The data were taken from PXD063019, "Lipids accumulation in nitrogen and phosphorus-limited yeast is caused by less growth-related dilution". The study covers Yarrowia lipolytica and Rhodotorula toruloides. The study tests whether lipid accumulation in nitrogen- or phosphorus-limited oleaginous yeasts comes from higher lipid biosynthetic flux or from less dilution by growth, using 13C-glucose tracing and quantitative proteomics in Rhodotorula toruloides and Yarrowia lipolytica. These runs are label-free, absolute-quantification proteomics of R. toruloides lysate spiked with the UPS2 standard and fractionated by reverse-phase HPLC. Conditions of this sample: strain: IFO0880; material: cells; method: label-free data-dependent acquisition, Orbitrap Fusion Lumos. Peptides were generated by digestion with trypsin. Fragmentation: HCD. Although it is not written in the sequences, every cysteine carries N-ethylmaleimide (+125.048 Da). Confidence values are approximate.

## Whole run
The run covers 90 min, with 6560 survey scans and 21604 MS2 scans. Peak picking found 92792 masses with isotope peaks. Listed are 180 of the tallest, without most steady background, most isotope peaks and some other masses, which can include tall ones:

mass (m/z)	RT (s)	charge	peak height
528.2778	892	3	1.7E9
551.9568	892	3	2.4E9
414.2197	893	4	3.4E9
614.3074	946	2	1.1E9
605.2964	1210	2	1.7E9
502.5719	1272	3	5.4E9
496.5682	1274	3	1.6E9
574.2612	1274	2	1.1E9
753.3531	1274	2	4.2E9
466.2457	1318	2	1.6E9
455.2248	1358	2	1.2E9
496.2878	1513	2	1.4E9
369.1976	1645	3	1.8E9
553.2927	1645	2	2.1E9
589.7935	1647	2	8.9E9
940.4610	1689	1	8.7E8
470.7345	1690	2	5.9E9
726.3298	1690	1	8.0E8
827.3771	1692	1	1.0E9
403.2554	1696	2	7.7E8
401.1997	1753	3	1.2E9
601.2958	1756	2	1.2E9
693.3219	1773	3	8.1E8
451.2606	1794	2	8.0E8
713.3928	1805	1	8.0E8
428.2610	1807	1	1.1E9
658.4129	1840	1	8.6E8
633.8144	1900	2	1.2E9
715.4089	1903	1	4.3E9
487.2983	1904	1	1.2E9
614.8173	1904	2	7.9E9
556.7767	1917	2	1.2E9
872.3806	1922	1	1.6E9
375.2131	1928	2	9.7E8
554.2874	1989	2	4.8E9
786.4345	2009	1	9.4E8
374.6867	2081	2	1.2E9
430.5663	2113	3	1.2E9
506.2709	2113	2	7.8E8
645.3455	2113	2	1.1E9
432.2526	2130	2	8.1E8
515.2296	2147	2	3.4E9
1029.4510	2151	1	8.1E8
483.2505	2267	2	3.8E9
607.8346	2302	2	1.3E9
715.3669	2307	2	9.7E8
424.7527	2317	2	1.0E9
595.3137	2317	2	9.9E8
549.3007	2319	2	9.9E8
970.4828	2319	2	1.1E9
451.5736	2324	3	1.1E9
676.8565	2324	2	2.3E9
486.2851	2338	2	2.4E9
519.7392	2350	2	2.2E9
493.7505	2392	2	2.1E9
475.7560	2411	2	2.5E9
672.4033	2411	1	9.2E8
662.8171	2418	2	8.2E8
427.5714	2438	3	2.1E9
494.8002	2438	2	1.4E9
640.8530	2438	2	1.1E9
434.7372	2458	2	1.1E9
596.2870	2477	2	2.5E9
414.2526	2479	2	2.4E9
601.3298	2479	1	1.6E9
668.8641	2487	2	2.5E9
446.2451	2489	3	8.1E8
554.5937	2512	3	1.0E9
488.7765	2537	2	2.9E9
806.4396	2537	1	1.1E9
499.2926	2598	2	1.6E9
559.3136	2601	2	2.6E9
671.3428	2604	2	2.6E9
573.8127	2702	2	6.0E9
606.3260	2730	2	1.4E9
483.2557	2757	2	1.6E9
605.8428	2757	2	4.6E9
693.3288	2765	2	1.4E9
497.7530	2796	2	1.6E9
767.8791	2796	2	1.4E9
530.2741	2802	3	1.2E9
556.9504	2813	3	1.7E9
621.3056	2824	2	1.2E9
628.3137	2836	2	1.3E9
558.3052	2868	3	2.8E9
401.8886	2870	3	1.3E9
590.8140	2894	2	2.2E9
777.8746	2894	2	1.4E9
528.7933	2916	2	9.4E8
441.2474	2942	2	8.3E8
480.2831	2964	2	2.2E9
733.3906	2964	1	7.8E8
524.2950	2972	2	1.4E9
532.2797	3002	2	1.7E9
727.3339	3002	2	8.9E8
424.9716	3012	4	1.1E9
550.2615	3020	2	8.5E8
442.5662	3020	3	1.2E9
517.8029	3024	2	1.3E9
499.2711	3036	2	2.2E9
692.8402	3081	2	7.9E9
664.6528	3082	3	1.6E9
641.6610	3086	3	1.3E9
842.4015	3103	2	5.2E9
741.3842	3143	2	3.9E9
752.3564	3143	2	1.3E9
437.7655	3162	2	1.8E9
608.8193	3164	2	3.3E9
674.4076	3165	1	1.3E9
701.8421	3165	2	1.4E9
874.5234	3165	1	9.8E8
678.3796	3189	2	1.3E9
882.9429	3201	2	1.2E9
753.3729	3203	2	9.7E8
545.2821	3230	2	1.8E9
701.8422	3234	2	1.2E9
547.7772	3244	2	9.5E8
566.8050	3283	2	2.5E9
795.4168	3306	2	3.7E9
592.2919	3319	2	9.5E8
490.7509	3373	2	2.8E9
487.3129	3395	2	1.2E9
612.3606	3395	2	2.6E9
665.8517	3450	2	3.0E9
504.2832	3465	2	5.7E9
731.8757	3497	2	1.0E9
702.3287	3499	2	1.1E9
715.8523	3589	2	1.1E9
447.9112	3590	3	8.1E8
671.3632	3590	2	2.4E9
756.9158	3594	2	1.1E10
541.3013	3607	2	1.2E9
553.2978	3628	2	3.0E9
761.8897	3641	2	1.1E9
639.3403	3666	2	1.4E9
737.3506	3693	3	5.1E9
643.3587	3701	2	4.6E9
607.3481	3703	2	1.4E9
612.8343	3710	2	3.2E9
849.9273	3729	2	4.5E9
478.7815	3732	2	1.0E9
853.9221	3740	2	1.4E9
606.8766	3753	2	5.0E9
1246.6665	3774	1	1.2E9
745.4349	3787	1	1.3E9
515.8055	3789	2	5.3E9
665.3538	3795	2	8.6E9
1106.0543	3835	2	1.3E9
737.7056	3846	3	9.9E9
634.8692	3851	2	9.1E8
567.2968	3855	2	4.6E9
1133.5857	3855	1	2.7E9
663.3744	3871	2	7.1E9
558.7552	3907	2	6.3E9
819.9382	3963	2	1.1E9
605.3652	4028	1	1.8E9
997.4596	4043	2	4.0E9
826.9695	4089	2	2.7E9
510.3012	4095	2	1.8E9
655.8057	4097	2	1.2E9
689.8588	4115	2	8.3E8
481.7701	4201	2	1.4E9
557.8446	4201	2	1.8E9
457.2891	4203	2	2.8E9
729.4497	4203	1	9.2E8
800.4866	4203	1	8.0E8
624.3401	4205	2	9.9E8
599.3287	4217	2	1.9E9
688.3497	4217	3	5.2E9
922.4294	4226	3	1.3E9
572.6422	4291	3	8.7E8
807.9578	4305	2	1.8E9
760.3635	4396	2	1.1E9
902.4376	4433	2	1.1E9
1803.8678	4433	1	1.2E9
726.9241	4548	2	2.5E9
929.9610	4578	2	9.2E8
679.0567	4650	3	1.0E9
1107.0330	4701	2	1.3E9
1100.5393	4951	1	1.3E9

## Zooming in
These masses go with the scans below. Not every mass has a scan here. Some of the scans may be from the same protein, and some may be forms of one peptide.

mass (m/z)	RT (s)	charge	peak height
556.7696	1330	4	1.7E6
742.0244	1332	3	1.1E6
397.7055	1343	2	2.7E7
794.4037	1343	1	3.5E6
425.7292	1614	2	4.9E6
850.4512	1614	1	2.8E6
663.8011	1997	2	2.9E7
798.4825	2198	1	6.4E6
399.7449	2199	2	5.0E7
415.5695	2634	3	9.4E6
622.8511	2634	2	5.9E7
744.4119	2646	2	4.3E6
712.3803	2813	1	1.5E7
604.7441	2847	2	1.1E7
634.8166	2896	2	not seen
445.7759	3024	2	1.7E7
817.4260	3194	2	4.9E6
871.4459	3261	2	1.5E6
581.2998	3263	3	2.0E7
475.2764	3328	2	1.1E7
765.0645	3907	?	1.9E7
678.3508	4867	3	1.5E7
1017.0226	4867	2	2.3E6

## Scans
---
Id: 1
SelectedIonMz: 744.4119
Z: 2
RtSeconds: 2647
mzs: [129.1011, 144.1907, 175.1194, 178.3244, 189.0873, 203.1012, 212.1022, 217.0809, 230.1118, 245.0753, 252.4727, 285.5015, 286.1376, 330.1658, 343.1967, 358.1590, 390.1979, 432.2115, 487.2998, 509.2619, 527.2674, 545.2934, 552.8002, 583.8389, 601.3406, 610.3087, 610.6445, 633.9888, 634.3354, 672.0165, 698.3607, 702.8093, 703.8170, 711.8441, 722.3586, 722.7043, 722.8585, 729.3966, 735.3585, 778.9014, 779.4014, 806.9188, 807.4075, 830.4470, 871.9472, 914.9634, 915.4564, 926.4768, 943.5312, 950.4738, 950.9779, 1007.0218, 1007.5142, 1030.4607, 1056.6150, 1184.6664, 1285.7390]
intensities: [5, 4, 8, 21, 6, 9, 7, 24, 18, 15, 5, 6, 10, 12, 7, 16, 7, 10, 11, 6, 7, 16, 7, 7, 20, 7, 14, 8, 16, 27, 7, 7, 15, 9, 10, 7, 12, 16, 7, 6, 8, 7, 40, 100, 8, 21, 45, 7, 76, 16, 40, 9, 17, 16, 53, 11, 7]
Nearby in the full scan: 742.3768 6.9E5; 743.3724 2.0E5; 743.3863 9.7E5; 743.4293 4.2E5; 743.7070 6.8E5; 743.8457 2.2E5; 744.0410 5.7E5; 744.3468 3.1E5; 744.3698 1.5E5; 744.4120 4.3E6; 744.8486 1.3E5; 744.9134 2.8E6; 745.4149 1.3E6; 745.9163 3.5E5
Interpretation: TTTQLITQNGGVVR
Probability correct: 0.99
From: BY PROTMAP: gi|472587467|gb|EMS24963.1| 37S ribosomal protein mrp17 [Rhodosporidium toruloides NP11] gi|647398516|emb|CDR42532.1| RHTO0S07e00584g1_1 [Rhodosporidium toruloides] (FGENESH: predicted gene_12.22, A0A0K3CS46)
Explained peaks:
- 175.1194: y1+
- 203.1012: b2+
- 286.1376: b3-H2O+
- 343.1967: int. TQL
- 432.2115: b4+
- 487.2998: y5+
- 545.2934: b5+
- 583.8389: y11-H2O++
- 601.3406: y6+
- 729.3966: y7+
- 830.4470: y8+
- 943.5312: y9+
- 1056.6150: y10+
- 1184.6664: y11+
- 1285.7390: y12+

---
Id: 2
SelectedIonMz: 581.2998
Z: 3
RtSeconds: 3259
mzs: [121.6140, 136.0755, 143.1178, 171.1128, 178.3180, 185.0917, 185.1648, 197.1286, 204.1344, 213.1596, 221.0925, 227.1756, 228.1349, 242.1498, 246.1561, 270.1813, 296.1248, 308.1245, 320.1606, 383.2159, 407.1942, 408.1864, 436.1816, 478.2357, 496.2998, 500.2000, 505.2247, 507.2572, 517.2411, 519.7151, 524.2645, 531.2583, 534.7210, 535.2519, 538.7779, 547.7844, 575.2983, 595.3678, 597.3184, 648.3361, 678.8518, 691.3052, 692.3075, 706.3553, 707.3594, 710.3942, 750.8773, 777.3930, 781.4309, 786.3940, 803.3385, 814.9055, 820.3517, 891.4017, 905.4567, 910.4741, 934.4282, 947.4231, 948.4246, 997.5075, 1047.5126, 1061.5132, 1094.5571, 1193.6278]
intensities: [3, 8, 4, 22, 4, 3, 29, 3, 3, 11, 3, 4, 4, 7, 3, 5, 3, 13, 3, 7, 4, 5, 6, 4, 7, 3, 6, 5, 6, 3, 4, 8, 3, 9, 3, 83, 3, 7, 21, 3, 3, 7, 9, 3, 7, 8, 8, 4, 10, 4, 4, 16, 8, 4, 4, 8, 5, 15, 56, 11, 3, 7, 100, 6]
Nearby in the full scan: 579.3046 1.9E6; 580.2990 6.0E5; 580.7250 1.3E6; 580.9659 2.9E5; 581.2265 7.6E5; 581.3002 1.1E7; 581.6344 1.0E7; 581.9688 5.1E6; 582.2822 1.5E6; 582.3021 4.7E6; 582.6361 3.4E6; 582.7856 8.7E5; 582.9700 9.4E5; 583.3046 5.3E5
Interpretation: IGASGYVPSEADVLHAR
Probability correct: 0.99
From: G protein alpha subunit (FGENESH: predicted gene_9.290, A0A0K3CJE4)
Explained peaks:
- 136.0755: imm. Y
- 143.1178: a2+
- 171.1128: b2+
- 185.0917: int. PS
- 185.1648: int. VL-CO
- 197.1286: int. VP
- 213.1596: int. VL
- 221.0925: int. GY
- 242.1498: b3+
- 246.1561: y2+
- 308.1245: int. SGY
- 320.1606: int. GYV
- 383.2159: y3+
- 407.1942: int. SGYV
- 496.2998: y4+
- 500.2000: int. PSEAD
- 531.2583: b6-H2O+
- 538.7779: y10-H2O++
- 547.7844: y10++
- 575.2983: precursor-H2O+++
- 595.3678: y5+
- 597.3184: y11++
- 648.3361: b7+
- 678.8518: y12++
- 707.3594: y13++
- 710.3942: y6+
- 750.8773: y14++
- 777.3930: y15-H2O++
- 781.4309: y7+
- 786.3940: y15++
- 814.9055: y16++
- 910.4741: y8+
- 997.5075: y9+
- 1094.5571: y10+
- 1193.6278: y11+

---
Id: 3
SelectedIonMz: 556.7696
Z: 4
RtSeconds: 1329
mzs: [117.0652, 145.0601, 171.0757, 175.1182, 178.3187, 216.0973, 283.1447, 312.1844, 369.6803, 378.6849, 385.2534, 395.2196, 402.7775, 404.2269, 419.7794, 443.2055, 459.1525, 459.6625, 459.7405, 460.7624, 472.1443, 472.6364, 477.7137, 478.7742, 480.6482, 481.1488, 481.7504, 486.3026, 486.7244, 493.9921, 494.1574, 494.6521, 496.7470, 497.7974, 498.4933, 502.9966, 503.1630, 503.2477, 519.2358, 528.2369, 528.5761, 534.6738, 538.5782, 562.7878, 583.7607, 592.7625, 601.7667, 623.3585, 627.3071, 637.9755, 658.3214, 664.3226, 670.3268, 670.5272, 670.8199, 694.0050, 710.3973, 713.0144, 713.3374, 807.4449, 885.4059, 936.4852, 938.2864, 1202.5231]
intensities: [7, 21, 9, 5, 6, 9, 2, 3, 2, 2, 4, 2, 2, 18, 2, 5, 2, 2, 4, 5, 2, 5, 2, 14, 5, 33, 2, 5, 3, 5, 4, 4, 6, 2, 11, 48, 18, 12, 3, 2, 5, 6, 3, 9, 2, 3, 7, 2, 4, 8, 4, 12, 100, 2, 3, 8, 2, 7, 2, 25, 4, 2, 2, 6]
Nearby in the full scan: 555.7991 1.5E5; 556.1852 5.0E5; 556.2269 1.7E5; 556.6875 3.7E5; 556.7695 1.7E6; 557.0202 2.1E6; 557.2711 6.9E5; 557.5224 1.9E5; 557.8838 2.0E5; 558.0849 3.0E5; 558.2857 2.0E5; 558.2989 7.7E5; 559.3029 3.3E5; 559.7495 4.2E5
Interpretation: SGAPGRPSSSSESTEPSHTPLR
Probability correct: 0.99
From: Amino acid permease-domain containing protein (AAT19DRAFT_11625, A0A2S9ZW53)
Explained peaks:
- 117.0652: a2+
- 145.0601: b2+
- 175.1182: y1+
- 216.0973: b3+
- 312.1844: y5++
- 385.2534: y3+
- 395.2196: y7-H2O++
- 404.2269: y7++
- 459.7405: y8-H2O++
- 477.7137: b11-NH3++
- 486.3026: y4+
- 502.9966: y19++++
- 503.2477: y19++++ isotope
- 562.7878: y10++
- 623.3585: y5+
- 627.3071: y11++
- 637.9755: y18+++
- 670.3268: y19+++
- 670.8199: y12++
- 694.0050: y20+++
- 710.3973: y6+
- 713.0144: y21+++
- 807.4449: y7+
- 936.4852: y8+

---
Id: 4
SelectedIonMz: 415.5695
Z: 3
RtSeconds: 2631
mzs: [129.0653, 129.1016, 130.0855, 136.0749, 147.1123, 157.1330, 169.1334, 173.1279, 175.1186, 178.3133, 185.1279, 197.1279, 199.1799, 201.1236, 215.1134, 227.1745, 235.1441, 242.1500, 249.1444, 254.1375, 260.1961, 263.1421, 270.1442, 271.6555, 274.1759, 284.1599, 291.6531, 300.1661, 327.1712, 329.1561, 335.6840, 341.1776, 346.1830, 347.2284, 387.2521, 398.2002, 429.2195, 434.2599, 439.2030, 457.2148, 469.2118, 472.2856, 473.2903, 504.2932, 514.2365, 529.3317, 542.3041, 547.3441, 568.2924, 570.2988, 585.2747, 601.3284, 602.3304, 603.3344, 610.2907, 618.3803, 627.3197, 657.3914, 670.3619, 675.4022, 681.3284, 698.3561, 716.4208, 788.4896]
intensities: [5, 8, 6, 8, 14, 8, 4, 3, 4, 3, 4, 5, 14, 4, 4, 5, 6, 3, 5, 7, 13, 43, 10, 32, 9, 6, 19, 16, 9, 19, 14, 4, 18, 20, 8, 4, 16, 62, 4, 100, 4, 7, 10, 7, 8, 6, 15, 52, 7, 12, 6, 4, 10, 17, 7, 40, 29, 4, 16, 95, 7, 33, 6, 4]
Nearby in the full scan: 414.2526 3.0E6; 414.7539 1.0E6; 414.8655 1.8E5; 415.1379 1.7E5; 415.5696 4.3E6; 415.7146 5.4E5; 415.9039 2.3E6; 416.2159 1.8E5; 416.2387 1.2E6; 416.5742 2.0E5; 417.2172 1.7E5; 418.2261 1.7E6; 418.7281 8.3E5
Interpretation: GRDQLGALSSLK
Probability correct: 0.99
From: Translation initiation factor eIF2B subunit gamma (FGENESH: predicted gene_3.120, A0A0K3CAC8)
Explained peaks:
- 129.0653: int. GA
- 129.1016: y1-H2O+
- 130.0855: y1-NH3+
- 147.1123: y1+
- 157.1330: int. AL-CO
- 173.1279: int. LS-CO
- 185.1279: int. AL
- 201.1236: int. LS
- 242.1500: int. QL
- 260.1961: y2+
- 274.1759: y5++
- 329.1561: b3+
- 347.2284: y3+
- 429.2195: a4+
- 434.2599: y4+
- 439.2030: b4-H2O+
- 457.2148: b4+
- 529.3317: y5-H2O+
- 542.3041: a5+
- 547.3441: y5+
- 570.2988: b5+
- 610.2907: b6-NH3+
- 618.3803: y6+
- 627.3197: b6+
- 657.3914: y7-H2O+
- 670.3619: a7+
- 675.4022: y7+
- 681.3284: b7-NH3+
- 698.3561: b7+
- 788.4896: y8+

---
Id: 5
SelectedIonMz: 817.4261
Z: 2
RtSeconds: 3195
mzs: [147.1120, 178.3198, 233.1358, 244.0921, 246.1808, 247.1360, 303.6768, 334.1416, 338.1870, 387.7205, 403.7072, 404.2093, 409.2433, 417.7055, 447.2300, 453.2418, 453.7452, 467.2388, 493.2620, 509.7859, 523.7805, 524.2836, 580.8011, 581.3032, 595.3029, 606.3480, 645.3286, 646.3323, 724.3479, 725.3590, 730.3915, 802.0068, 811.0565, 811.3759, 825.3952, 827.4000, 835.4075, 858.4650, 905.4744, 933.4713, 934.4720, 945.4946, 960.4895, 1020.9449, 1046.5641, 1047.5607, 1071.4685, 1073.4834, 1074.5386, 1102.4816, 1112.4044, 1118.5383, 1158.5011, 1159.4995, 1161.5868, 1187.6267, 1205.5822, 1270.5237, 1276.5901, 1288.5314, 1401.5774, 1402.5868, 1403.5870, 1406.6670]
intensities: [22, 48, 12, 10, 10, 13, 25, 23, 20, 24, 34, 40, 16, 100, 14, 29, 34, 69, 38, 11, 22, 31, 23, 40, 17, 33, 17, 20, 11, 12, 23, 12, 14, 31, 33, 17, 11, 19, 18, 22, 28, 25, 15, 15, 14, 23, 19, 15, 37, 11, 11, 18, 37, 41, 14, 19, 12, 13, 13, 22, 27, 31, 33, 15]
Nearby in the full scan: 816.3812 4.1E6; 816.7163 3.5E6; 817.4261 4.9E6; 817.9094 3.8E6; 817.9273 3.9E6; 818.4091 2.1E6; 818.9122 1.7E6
Interpretation: SVM[Oxidation]LLESPSNQTLAK
Probability correct: 0.90
From: U three protein 23 (RHTO0S_10e04962g, A0A061B584)
Explained peaks:
- 147.1120: y1+
- 334.1416: b3+
- 447.2300: b4+
- 858.4650: y8+
- 945.4946: y9+
- 1074.5386: y10+
- 1187.6267: y11+

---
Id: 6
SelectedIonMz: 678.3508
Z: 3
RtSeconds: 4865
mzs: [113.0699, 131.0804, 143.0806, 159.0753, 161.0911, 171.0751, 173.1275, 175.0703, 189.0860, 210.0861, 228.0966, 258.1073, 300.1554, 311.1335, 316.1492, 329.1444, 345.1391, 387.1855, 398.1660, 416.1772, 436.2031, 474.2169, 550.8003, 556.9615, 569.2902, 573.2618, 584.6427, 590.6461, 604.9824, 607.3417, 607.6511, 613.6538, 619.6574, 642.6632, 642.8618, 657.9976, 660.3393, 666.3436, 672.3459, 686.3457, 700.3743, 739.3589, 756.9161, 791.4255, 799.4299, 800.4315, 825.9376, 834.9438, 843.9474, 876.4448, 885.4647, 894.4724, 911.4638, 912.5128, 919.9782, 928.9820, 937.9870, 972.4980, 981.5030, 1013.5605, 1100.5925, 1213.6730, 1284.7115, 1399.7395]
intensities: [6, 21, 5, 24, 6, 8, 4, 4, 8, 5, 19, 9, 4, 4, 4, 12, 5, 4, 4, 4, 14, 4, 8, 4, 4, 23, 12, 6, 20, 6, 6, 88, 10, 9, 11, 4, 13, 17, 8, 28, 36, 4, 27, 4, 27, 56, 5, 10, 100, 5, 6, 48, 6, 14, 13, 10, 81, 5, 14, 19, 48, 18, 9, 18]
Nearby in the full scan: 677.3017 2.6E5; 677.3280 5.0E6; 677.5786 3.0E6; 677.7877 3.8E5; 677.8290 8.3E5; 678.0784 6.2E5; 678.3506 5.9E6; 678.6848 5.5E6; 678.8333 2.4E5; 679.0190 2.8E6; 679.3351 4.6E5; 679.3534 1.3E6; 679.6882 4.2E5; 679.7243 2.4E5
Interpretation: ASSTSSIDALSTLILHSSDK
Probability correct: 0.99
From: FGENESH: predicted gene_4.104 protein (FGENESH: predicted gene_4.104, A0A0K3CD05)
Explained peaks:
- 131.0804: a2+
- 159.0753: b2+
- 161.0911: int. ST-CO
- 171.0751: int. ST-H2O
- 175.0703: int. SS
- 189.0860: int. ST
- 228.0966: b3-H2O+
- 300.1554: int. IDA
- 316.1492: int. SID
- 329.1444: b4-H2O+
- 387.1855: int. SIDA
- 416.1772: b5-H2O+
- 436.2031: y4+
- 550.8003: y10++
- 573.2618: y5+
- 607.3417: y11++
- 642.8618: y12++
- 672.3459: precursor-H2O+++
- 686.3457: y6+
- 700.3743: y13++
- 756.9161: y14++
- 791.4255: y15-H2O++
- 799.4299: y7+
- 800.4315: y15++
- 834.9438: y16-H2O++
- 843.9474: y16++
- 885.4647: y17-H2O++
- 894.4724: y17++
- 912.5128: y8+
- 928.9820: y18-H2O++
- 937.9870: y18++
- 972.4980: y19-H2O++
- 981.5030: y19++
- 1013.5605: y9+
- 1100.5925: y10+
- 1213.6730: y11+
- 1284.7115: y12+
- 1399.7395: y13+

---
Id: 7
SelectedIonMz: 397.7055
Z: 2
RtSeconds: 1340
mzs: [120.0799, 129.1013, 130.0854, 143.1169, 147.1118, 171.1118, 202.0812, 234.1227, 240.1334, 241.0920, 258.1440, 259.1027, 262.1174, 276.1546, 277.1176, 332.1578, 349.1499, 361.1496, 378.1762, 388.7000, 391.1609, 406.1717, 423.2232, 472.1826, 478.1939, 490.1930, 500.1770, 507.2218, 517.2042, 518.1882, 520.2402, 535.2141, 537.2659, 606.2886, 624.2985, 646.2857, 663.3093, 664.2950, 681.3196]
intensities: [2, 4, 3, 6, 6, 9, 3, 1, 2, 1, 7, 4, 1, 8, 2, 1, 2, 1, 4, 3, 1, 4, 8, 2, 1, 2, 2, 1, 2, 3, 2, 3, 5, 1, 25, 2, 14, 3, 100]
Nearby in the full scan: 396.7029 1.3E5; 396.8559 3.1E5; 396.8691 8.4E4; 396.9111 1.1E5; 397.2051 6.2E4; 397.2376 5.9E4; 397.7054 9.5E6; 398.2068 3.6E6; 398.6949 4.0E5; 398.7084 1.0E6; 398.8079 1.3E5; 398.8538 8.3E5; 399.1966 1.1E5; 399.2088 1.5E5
Interpretation: LGSNFEK
Probability correct: 0.99
From: BY PROTMAP: gi|472587467|gb|EMS24963.1| 37S ribosomal protein mrp17 [Rhodosporidium toruloides NP11] gi|647398516|emb|CDR42532.1| RHTO0S07e00584g1_1 [Rhodosporidium toruloides] (FGENESH: predicted gene_12.22, A0A0K3CS46)
Explained peaks:
- 120.0799: imm. F
- 129.1013: y1-H2O+
- 130.0854: y1-NH3+
- 143.1169: a2+
- 147.1118: y1+
- 171.1118: b2+
- 202.0812: int. SN
- 234.1227: int. NF-CO
- 240.1334: b3-H2O+
- 241.0920: int. GSN-H2O
- 258.1440: b3+
- 259.1027: int. GSN
- 262.1174: int. NF
- 276.1546: y2+
- 277.1176: int. FE
- 332.1578: y6-H2O++
- 349.1499: int. SNF
- 388.7000: precursor-H2O++
- 391.1609: int. NFE
- 406.1717: int. GSNF
- 423.2232: y3+
- 478.1939: int. SNFE
- 520.2402: y4-NH3+
- 537.2659: y4+
- 606.2886: y5-H2O+
- 624.2985: y5+
- 663.3093: y6-H2O+
- 664.2950: y6-NH3+
- 681.3196: y6+

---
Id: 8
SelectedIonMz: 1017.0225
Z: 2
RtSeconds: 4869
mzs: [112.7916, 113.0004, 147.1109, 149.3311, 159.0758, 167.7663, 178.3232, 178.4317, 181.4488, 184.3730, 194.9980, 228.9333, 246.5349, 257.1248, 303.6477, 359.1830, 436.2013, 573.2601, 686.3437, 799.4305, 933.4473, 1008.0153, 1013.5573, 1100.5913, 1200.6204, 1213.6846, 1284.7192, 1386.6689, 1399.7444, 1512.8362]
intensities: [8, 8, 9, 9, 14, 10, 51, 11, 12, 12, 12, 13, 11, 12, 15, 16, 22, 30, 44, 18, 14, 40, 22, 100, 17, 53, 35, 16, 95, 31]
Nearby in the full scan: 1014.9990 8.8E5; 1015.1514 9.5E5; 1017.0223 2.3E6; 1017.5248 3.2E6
The same neutral mass as scan 6, in a different charge state and at about the same time. The peaks in common include that scan's y5+, y6+, y7+, y9+, y10+, y11+, y12+ and y13+.
Interpretation: ASSTSSIDALSTLILHSSDK
Probability correct: 0.99
From: FGENESH: predicted gene_4.104 protein (FGENESH: predicted gene_4.104, A0A0K3CD05)
Explained peaks:
- 147.1109: y1+
- 159.0758: b2+
- 436.2013: y4+
- 573.2601: y5+
- 686.3437: y6+
- 799.4305: y7+
- 933.4473: b10+
- 1008.0153: precursor-H2O++
- 1013.5573: y9+
- 1100.5913: y10+
- 1213.6846: y11+
- 1284.7192: y12+
- 1399.7444: y13+
- 1512.8362: y14+

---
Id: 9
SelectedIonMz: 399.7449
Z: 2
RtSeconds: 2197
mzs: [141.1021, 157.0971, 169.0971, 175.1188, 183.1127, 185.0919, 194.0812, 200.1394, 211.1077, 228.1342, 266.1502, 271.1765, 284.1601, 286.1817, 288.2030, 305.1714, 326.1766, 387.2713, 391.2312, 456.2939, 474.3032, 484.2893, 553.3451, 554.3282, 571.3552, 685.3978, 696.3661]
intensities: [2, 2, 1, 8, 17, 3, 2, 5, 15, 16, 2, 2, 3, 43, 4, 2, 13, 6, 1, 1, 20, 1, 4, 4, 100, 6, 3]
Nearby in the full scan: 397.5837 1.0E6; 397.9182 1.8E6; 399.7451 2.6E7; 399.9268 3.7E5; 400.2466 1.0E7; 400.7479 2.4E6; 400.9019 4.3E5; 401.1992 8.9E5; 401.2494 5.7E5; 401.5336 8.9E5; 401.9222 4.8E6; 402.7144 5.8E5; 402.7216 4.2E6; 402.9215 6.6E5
Interpretation: LNPSVLR
Probability correct: 0.99
From: BY PROTMAP: gi|472587467|gb|EMS24963.1| 37S ribosomal protein mrp17 [Rhodosporidium toruloides NP11] gi|647398516|emb|CDR42532.1| RHTO0S07e00584g1_1 [Rhodosporidium toruloides] (FGENESH: predicted gene_12.22, A0A0K3CS46)
Explained peaks:
- 157.0971: int. PS-CO
- 175.1188: y1+
- 185.0919: int. PS
- 200.1394: a2+
- 211.1077: b2-NH3+
- 228.1342: b2+
- 266.1502: int. PSV-H2O
- 271.1765: y2-NH3+
- 284.1601: int. PSV
- 286.1817: y5++
- 288.2030: y2+
- 387.2713: y3+
- 391.2312: precursor-NH3++
- 456.2939: y4-H2O+
- 474.3032: y4+
- 553.3451: y5-H2O+
- 554.3282: y5-NH3+
- 571.3552: y5+
- 685.3978: y6+

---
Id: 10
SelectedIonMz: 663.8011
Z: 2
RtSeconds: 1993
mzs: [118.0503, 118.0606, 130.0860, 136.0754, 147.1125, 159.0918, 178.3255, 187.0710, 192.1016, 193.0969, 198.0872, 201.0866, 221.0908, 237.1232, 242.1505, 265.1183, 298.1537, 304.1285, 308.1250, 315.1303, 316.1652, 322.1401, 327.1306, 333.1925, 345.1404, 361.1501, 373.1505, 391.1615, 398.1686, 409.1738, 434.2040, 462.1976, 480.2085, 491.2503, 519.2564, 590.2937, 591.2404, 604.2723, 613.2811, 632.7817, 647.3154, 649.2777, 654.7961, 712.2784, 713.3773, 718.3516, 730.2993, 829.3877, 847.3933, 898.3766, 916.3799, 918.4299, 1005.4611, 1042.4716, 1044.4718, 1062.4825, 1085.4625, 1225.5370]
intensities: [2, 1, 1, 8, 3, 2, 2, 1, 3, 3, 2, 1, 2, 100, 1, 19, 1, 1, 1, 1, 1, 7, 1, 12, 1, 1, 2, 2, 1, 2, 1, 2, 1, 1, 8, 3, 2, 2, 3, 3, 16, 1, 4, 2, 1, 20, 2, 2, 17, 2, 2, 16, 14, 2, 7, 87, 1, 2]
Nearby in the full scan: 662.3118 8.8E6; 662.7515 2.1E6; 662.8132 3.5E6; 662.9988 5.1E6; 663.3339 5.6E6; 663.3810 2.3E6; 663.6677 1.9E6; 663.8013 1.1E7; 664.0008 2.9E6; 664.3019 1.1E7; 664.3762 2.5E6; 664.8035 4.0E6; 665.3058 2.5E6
Interpretation: TYGSAEAGAGEWK
Probability correct: 0.99
From: Alpha/Beta hydrolase fold (FGENESH: predicted gene_5.615, A0A0K3CBT0)
Explained peaks:
- 130.0860: y1-NH3+
- 136.0754: imm. Y
- 147.1125: y1+
- 159.0918: imm. W
- 187.0710: int. GE
- 193.0969: int. YG-CO
- 201.0866: int. AE
- 221.0908: int. YG
- 237.1232: a2+
- 265.1183: b2+
- 304.1285: b3-H2O+
- 308.1250: int. YGS
- 315.1303: int. GAGE
- 316.1652: y2-NH3+
- 322.1401: b3+
- 333.1925: y2+
- 345.1404: int. GSAE
- 373.1505: int. GEW
- 391.1615: b4-H2O+
- 409.1738: b4+
- 462.1976: b5-H2O+
- 480.2085: b5+
- 519.2564: y4+
- 590.2937: y5+
- 591.2404: b6-H2O+
- 604.2723: y12-H2O++
- 613.2811: y12++
- 647.3154: y6+
- 654.7961: precursor-H2O++
- 718.3516: y7+
- 829.3877: y8-H2O+
- 847.3933: y8+
- 918.4299: y9+
- 1005.4611: y10+
- 1044.4718: y11-H2O+
- 1062.4825: y11+

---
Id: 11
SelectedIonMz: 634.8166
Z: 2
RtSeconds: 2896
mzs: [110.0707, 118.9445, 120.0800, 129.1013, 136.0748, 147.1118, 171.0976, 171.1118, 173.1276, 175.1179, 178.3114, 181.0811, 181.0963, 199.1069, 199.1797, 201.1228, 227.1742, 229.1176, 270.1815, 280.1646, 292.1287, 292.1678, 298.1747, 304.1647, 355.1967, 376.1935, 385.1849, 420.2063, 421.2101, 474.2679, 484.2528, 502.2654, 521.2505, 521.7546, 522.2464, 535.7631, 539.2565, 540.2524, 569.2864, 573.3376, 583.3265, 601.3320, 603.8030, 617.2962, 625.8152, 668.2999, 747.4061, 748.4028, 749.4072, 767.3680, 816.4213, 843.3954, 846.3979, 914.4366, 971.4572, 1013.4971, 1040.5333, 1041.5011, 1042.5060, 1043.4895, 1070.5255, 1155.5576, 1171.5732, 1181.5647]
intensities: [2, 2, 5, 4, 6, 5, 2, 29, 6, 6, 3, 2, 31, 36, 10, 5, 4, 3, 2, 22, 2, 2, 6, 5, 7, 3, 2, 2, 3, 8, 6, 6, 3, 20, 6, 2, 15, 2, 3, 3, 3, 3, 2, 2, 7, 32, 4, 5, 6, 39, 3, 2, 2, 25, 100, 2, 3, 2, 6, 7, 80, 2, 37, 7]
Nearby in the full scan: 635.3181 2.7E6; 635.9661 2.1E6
Interpretation: PTVGFVEYNSR
Probability correct: 0.99
From: BY PROTMAP: gi|472582085|gb|EMS19787.1| splicing factor, arginine/serine-rich 4 [Rhodosporidium toruloides NP11] gi|647394323|emb|CDR35552.1| RHTO0S01e01860g1_1 [Rhodosporidium toruloides] (FGENESH: predicted gene_10.269, A0A0K3CQT7)
Explained peaks:
- 120.0800: imm. F
- 136.0748: imm. Y
- 171.1118: a2+
- 173.1276: int. TV-CO
- 175.1179: y1+
- 181.0963: b2-H2O+
- 199.1069: b2+
- 201.1228: int. TV
- 229.1176: int. VE
- 270.1815: a3+
- 280.1646: b3-H2O+
- 298.1747: b3+
- 304.1647: int. VGF
- 355.1967: b4+
- 376.1935: y3+
- 474.2679: a5+
- 484.2528: b5-H2O+
- 502.2654: b5+
- 521.2505: y4-H2O+
- 535.7631: y9++
- 539.2565: y4+
- 573.3376: a6+
- 583.3265: b6-H2O+
- 601.3320: b6+
- 625.8152: precursor-H2O++
- 668.2999: y5+
- 767.3680: y6+
- 914.4366: y7+
- 971.4572: y8+
- 1070.5255: y9+
- 1171.5732: y10+

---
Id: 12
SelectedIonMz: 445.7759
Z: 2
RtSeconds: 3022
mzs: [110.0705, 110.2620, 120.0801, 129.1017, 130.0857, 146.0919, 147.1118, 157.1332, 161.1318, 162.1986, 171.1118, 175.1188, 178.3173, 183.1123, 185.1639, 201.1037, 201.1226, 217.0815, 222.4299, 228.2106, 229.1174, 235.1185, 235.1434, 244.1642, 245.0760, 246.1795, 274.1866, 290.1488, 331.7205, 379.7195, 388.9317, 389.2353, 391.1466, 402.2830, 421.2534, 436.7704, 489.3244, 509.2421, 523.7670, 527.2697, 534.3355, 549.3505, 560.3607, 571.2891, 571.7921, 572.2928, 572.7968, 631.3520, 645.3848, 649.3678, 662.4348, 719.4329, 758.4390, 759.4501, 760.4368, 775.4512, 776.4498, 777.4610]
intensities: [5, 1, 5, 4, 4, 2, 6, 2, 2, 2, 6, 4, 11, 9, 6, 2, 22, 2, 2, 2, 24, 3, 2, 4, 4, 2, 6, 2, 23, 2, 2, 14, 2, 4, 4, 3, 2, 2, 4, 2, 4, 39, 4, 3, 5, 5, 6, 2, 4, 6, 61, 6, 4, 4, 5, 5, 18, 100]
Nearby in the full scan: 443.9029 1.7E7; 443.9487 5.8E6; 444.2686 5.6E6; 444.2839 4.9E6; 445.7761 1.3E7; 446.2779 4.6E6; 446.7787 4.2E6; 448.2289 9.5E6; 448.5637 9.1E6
Interpretation: IDIFRVK
Probability correct: 0.95
From: G protein alpha subunit (FGENESH: predicted gene_9.290, A0A0K3CJE4)
Explained peaks:
- 120.0801: imm. F
- 129.1017: y1-H2O+
- 130.0857: y1-NH3+
- 147.1118: y1+
- 201.1226: a2+
- 229.1174: b2+
- 246.1795: y2+
- 331.7205: y5++
- 389.2353: y6++
- 402.2830: y3+
- 436.7704: precursor-H2O++
- 549.3505: y4+
- 662.4348: y5+
- 759.4501: y6-H2O+
- 760.4368: y6-NH3+
- 777.4610: y6+

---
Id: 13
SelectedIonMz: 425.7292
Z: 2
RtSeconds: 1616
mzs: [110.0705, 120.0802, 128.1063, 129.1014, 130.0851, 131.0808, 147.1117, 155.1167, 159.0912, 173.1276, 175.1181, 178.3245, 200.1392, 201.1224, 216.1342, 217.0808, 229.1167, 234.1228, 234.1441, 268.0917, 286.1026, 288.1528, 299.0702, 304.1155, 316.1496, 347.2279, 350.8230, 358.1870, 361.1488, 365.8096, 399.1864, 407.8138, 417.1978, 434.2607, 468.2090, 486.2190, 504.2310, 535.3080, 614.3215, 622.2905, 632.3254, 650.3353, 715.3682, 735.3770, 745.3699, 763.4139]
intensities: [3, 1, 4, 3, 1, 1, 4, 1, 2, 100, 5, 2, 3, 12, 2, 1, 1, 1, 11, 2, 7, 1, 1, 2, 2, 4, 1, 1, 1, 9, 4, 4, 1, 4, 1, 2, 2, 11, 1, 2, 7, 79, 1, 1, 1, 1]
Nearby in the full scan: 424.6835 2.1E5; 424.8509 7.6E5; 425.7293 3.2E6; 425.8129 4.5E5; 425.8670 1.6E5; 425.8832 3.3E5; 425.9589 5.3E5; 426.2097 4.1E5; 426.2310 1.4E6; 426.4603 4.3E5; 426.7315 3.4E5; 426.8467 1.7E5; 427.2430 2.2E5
Interpretation: SIDTSLSK
Probability correct: 0.99
From: Proteophosphoglycan ppg4 (FGENESH: predicted gene_12.115, A0A0K3CKA1)
Explained peaks:
- 129.1014: y1-H2O+
- 130.0851: y1-NH3+
- 147.1117: y1+
- 173.1276: a2+
- 201.1224: b2+
- 216.1342: y2-H2O+
- 217.0808: int. DT
- 229.1167: int. ID
- 234.1441: y2+
- 286.1026: int. DTS-H2O
- 288.1528: a3+
- 304.1155: int. DTS
- 316.1496: b3+
- 347.2279: y3+
- 399.1864: b4-H2O+
- 417.1978: b4+
- 434.2607: y4+
- 486.2190: b5-H2O+
- 504.2310: b5+
- 535.3080: y5+
- 632.3254: y6-H2O+
- 650.3353: y6+
- 763.4139: y7+

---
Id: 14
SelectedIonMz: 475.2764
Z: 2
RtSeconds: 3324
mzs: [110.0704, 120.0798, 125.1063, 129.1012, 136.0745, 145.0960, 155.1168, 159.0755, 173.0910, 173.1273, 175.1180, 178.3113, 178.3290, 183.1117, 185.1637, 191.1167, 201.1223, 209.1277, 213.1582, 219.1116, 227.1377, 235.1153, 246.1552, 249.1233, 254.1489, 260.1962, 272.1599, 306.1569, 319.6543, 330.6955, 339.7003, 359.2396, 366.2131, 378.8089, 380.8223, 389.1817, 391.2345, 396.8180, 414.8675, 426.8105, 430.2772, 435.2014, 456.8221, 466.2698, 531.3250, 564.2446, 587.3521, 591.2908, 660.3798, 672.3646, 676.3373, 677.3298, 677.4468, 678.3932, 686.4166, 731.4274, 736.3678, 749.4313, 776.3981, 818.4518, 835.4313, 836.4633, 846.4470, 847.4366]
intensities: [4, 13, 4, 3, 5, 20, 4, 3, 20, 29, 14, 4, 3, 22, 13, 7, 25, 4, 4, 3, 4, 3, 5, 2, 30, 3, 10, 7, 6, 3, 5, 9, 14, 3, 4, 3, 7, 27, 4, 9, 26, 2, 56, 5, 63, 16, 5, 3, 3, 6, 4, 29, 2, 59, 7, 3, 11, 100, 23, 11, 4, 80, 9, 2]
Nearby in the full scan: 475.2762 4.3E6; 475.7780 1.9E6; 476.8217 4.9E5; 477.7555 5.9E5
Interpretation: LSAFTALAR
Probability correct: 0.99
From: Proteophosphoglycan ppg4 (FGENESH: predicted gene_12.115, A0A0K3CKA1)
Explained peaks:
- 120.0798: imm. F
- 145.0960: int. TA-CO
- 159.0755: int. SA
- 173.0910: int. TA
- 173.1273: a2+
- 175.1180: y1+
- 183.1117: b2-H2O+
- 191.1167: int. AF-CO
- 201.1223: b2+
- 219.1116: int. AF
- 246.1552: y2+
- 249.1233: int. FT
- 254.1489: b3-H2O+
- 272.1599: b3+
- 330.6955: y6-H2O++
- 339.7003: y6++
- 359.2396: y3+
- 366.2131: y7-H2O++
- 430.2772: y4+
- 466.2698: precursor-H2O++
- 531.3250: y5+
- 660.3798: y6-H2O+
- 678.3932: y6+
- 749.4313: y7+
- 818.4518: y8-H2O+
- 836.4633: y8+

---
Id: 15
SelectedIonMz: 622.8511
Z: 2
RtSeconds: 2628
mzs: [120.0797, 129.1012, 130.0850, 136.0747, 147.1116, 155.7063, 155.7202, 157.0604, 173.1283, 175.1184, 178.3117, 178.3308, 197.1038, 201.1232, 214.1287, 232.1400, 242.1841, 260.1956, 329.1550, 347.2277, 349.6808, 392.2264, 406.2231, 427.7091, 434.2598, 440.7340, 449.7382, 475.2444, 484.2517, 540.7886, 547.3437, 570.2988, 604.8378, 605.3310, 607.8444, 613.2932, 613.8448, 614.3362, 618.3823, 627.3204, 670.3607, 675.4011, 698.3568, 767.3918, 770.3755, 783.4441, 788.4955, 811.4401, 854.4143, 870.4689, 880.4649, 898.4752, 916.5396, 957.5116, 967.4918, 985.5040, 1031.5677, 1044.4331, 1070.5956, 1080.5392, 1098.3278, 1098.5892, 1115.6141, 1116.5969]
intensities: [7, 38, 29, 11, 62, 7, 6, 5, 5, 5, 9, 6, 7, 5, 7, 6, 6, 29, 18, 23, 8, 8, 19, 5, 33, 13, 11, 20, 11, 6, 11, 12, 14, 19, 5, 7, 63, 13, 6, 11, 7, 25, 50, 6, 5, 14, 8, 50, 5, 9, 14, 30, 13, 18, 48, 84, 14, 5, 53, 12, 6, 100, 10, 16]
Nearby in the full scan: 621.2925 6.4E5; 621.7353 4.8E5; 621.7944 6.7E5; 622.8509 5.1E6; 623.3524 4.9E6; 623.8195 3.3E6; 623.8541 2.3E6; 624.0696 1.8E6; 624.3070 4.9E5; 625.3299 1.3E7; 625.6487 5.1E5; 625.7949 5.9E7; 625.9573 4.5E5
The same neutral mass as scan 4, in a different charge state and at about the same time. Shared peaks include scan 4's y1+, y2+, y3+, y4+, y5+, y6+, y7+ and y8+.
Interpretation: GRDQLGALSSLK
Probability correct: 0.99
From: Translation initiation factor eIF2B subunit gamma (FGENESH: predicted gene_3.120, A0A0K3CAC8)
Explained peaks:
- 129.1012: y1-H2O+
- 130.0850: y1-NH3+
- 147.1116: y1+
- 173.1283: int. LS-CO
- 197.1038: b2-NH3+
- 201.1232: int. LS
- 214.1287: b2+
- 242.1841: y2-H2O+
- 260.1956: y2+
- 329.1550: b3+
- 347.2277: y3+
- 349.6808: b7++
- 406.2231: b8++
- 434.2598: y4+
- 440.7340: b9-H2O++
- 449.7382: b9++
- 484.2517: b10-H2O++
- 540.7886: b11-H2O++
- 547.3437: y5+
- 570.2988: b5+
- 613.8448: precursor-H2O++
- 614.3362: precursor-NH3++
- 618.3823: y6+
- 627.3204: b6+
- 670.3607: a7+
- 675.4011: y7+
- 698.3568: b7+
- 783.4441: a8+
- 788.4955: y8+
- 811.4401: b8+
- 880.4649: b9-H2O+
- 898.4752: b9+
- 916.5396: y9+
- 957.5116: a10+
- 967.4918: b10-H2O+
- 985.5040: b10+
- 1031.5677: y10+
- 1070.5956: a11+
- 1098.5892: b11+

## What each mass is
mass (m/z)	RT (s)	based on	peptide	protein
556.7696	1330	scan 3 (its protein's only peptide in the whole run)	SGAPGRPSSSSESTEPSHTPLR	Amino acid permease-domain containing protein (A0A2S9ZW53) (rests on one peptide)
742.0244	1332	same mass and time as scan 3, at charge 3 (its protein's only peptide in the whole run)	SGAPGRPSSSSESTEPSHTPLR	Amino acid permease-domain containing protein (A0A2S9ZW53) (rests on one peptide)
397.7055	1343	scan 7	LGSNFEK	BY PROTMAP: gi|472587467|gb|EMS24963.1| 37S ribosomal protein mrp17 [Rhodosporidium toruloides NP11] gi|647398516|emb|CDR42532.1| RHTO0S07e00584g1_1 [Rhodosporidium toruloides] (A0A0K3CS46)
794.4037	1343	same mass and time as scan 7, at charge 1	LGSNFEK	BY PROTMAP: gi|472587467|gb|EMS24963.1| 37S ribosomal protein mrp17 [Rhodosporidium toruloides NP11] gi|647398516|emb|CDR42532.1| RHTO0S07e00584g1_1 [Rhodosporidium toruloides] (A0A0K3CS46)
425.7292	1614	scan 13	SIDTSLSK	Proteophosphoglycan ppg4 (A0A0K3CKA1)
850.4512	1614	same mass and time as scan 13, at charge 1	SIDTSLSK	Proteophosphoglycan ppg4 (A0A0K3CKA1)
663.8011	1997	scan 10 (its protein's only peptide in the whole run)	TYGSAEAGAGEWK	Alpha/Beta hydrolase fold (A0A0K3CBT0) (rests on one peptide)
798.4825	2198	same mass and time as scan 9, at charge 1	LNPSVLR	BY PROTMAP: gi|472587467|gb|EMS24963.1| 37S ribosomal protein mrp17 [Rhodosporidium toruloides NP11] gi|647398516|emb|CDR42532.1| RHTO0S07e00584g1_1 [Rhodosporidium toruloides] (A0A0K3CS46)
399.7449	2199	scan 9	LNPSVLR	BY PROTMAP: gi|472587467|gb|EMS24963.1| 37S ribosomal protein mrp17 [Rhodosporidium toruloides NP11] gi|647398516|emb|CDR42532.1| RHTO0S07e00584g1_1 [Rhodosporidium toruloides] (A0A0K3CS46)
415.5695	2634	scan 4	GRDQLGALSSLK	Translation initiation factor eIF2B subunit gamma (A0A0K3CAC8)
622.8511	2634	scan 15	GRDQLGALSSLK	Translation initiation factor eIF2B subunit gamma (A0A0K3CAC8)
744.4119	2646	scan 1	TTTQLITQNGGVVR	BY PROTMAP: gi|472587467|gb|EMS24963.1| 37S ribosomal protein mrp17 [Rhodosporidium toruloides NP11] gi|647398516|emb|CDR42532.1| RHTO0S07e00584g1_1 [Rhodosporidium toruloides] (A0A0K3CS46)
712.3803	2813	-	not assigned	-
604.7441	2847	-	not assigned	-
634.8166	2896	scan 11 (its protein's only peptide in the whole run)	PTVGFVEYNSR	BY PROTMAP: gi|472582085|gb|EMS19787.1| splicing factor, arginine/serine-rich 4 [Rhodosporidium toruloides NP11] gi|647394323|emb|CDR35552.1| RHTO0S01e01860g1_1 [Rhodosporidium toruloides] (A0A0K3CQT7) (rests on one peptide)
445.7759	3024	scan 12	IDIFRVK	G protein alpha subunit (A0A0K3CJE4)
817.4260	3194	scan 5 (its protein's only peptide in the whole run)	SVM[Oxidation]LLESPSNQTLAK	U three protein 23 (A0A061B584) (rests on one peptide)
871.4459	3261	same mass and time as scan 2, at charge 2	IGASGYVPSEADVLHAR	G protein alpha subunit (A0A0K3CJE4)
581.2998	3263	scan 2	IGASGYVPSEADVLHAR	G protein alpha subunit (A0A0K3CJE4)
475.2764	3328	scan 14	LSAFTALAR	Proteophosphoglycan ppg4 (A0A0K3CKA1)
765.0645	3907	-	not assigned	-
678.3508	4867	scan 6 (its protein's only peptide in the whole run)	ASSTSSIDALSTLILHSSDK	FGENESH: predicted gene_4.104 protein (A0A0K3CD05) (rests on one peptide)
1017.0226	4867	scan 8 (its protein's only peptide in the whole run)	ASSTSSIDALSTLILHSSDK	FGENESH: predicted gene_4.104 protein (A0A0K3CD05) (rests on one peptide)

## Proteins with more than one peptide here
- Scans 1, 7 and 9: 3 peptides of BY PROTMAP: gi|472587467|gb|EMS24963.1| 37S ribosomal protein mrp17 [Rhodosporidium toruloides NP11] gi|647398516|emb|CDR42532.1| RHTO0S07e00584g1_1 [Rhodosporidium toruloides] (FGENESH: predicted gene_12.22, A0A0K3CS46). These scans cover residues 25-38, 93-99 and 105-111 of its 150 residues.
- Scans 2 and 12: 2 peptides of G protein alpha subunit (FGENESH: predicted gene_9.290, A0A0K3CJE4). These scans cover residues 192-208 and 301-307 of its 382 residues.
- Scans 13 and 14: 2 peptides of Proteophosphoglycan ppg4 (FGENESH: predicted gene_12.115, A0A0K3CKA1). These scans cover residues 218-226 and 283-290 of its 778 residues.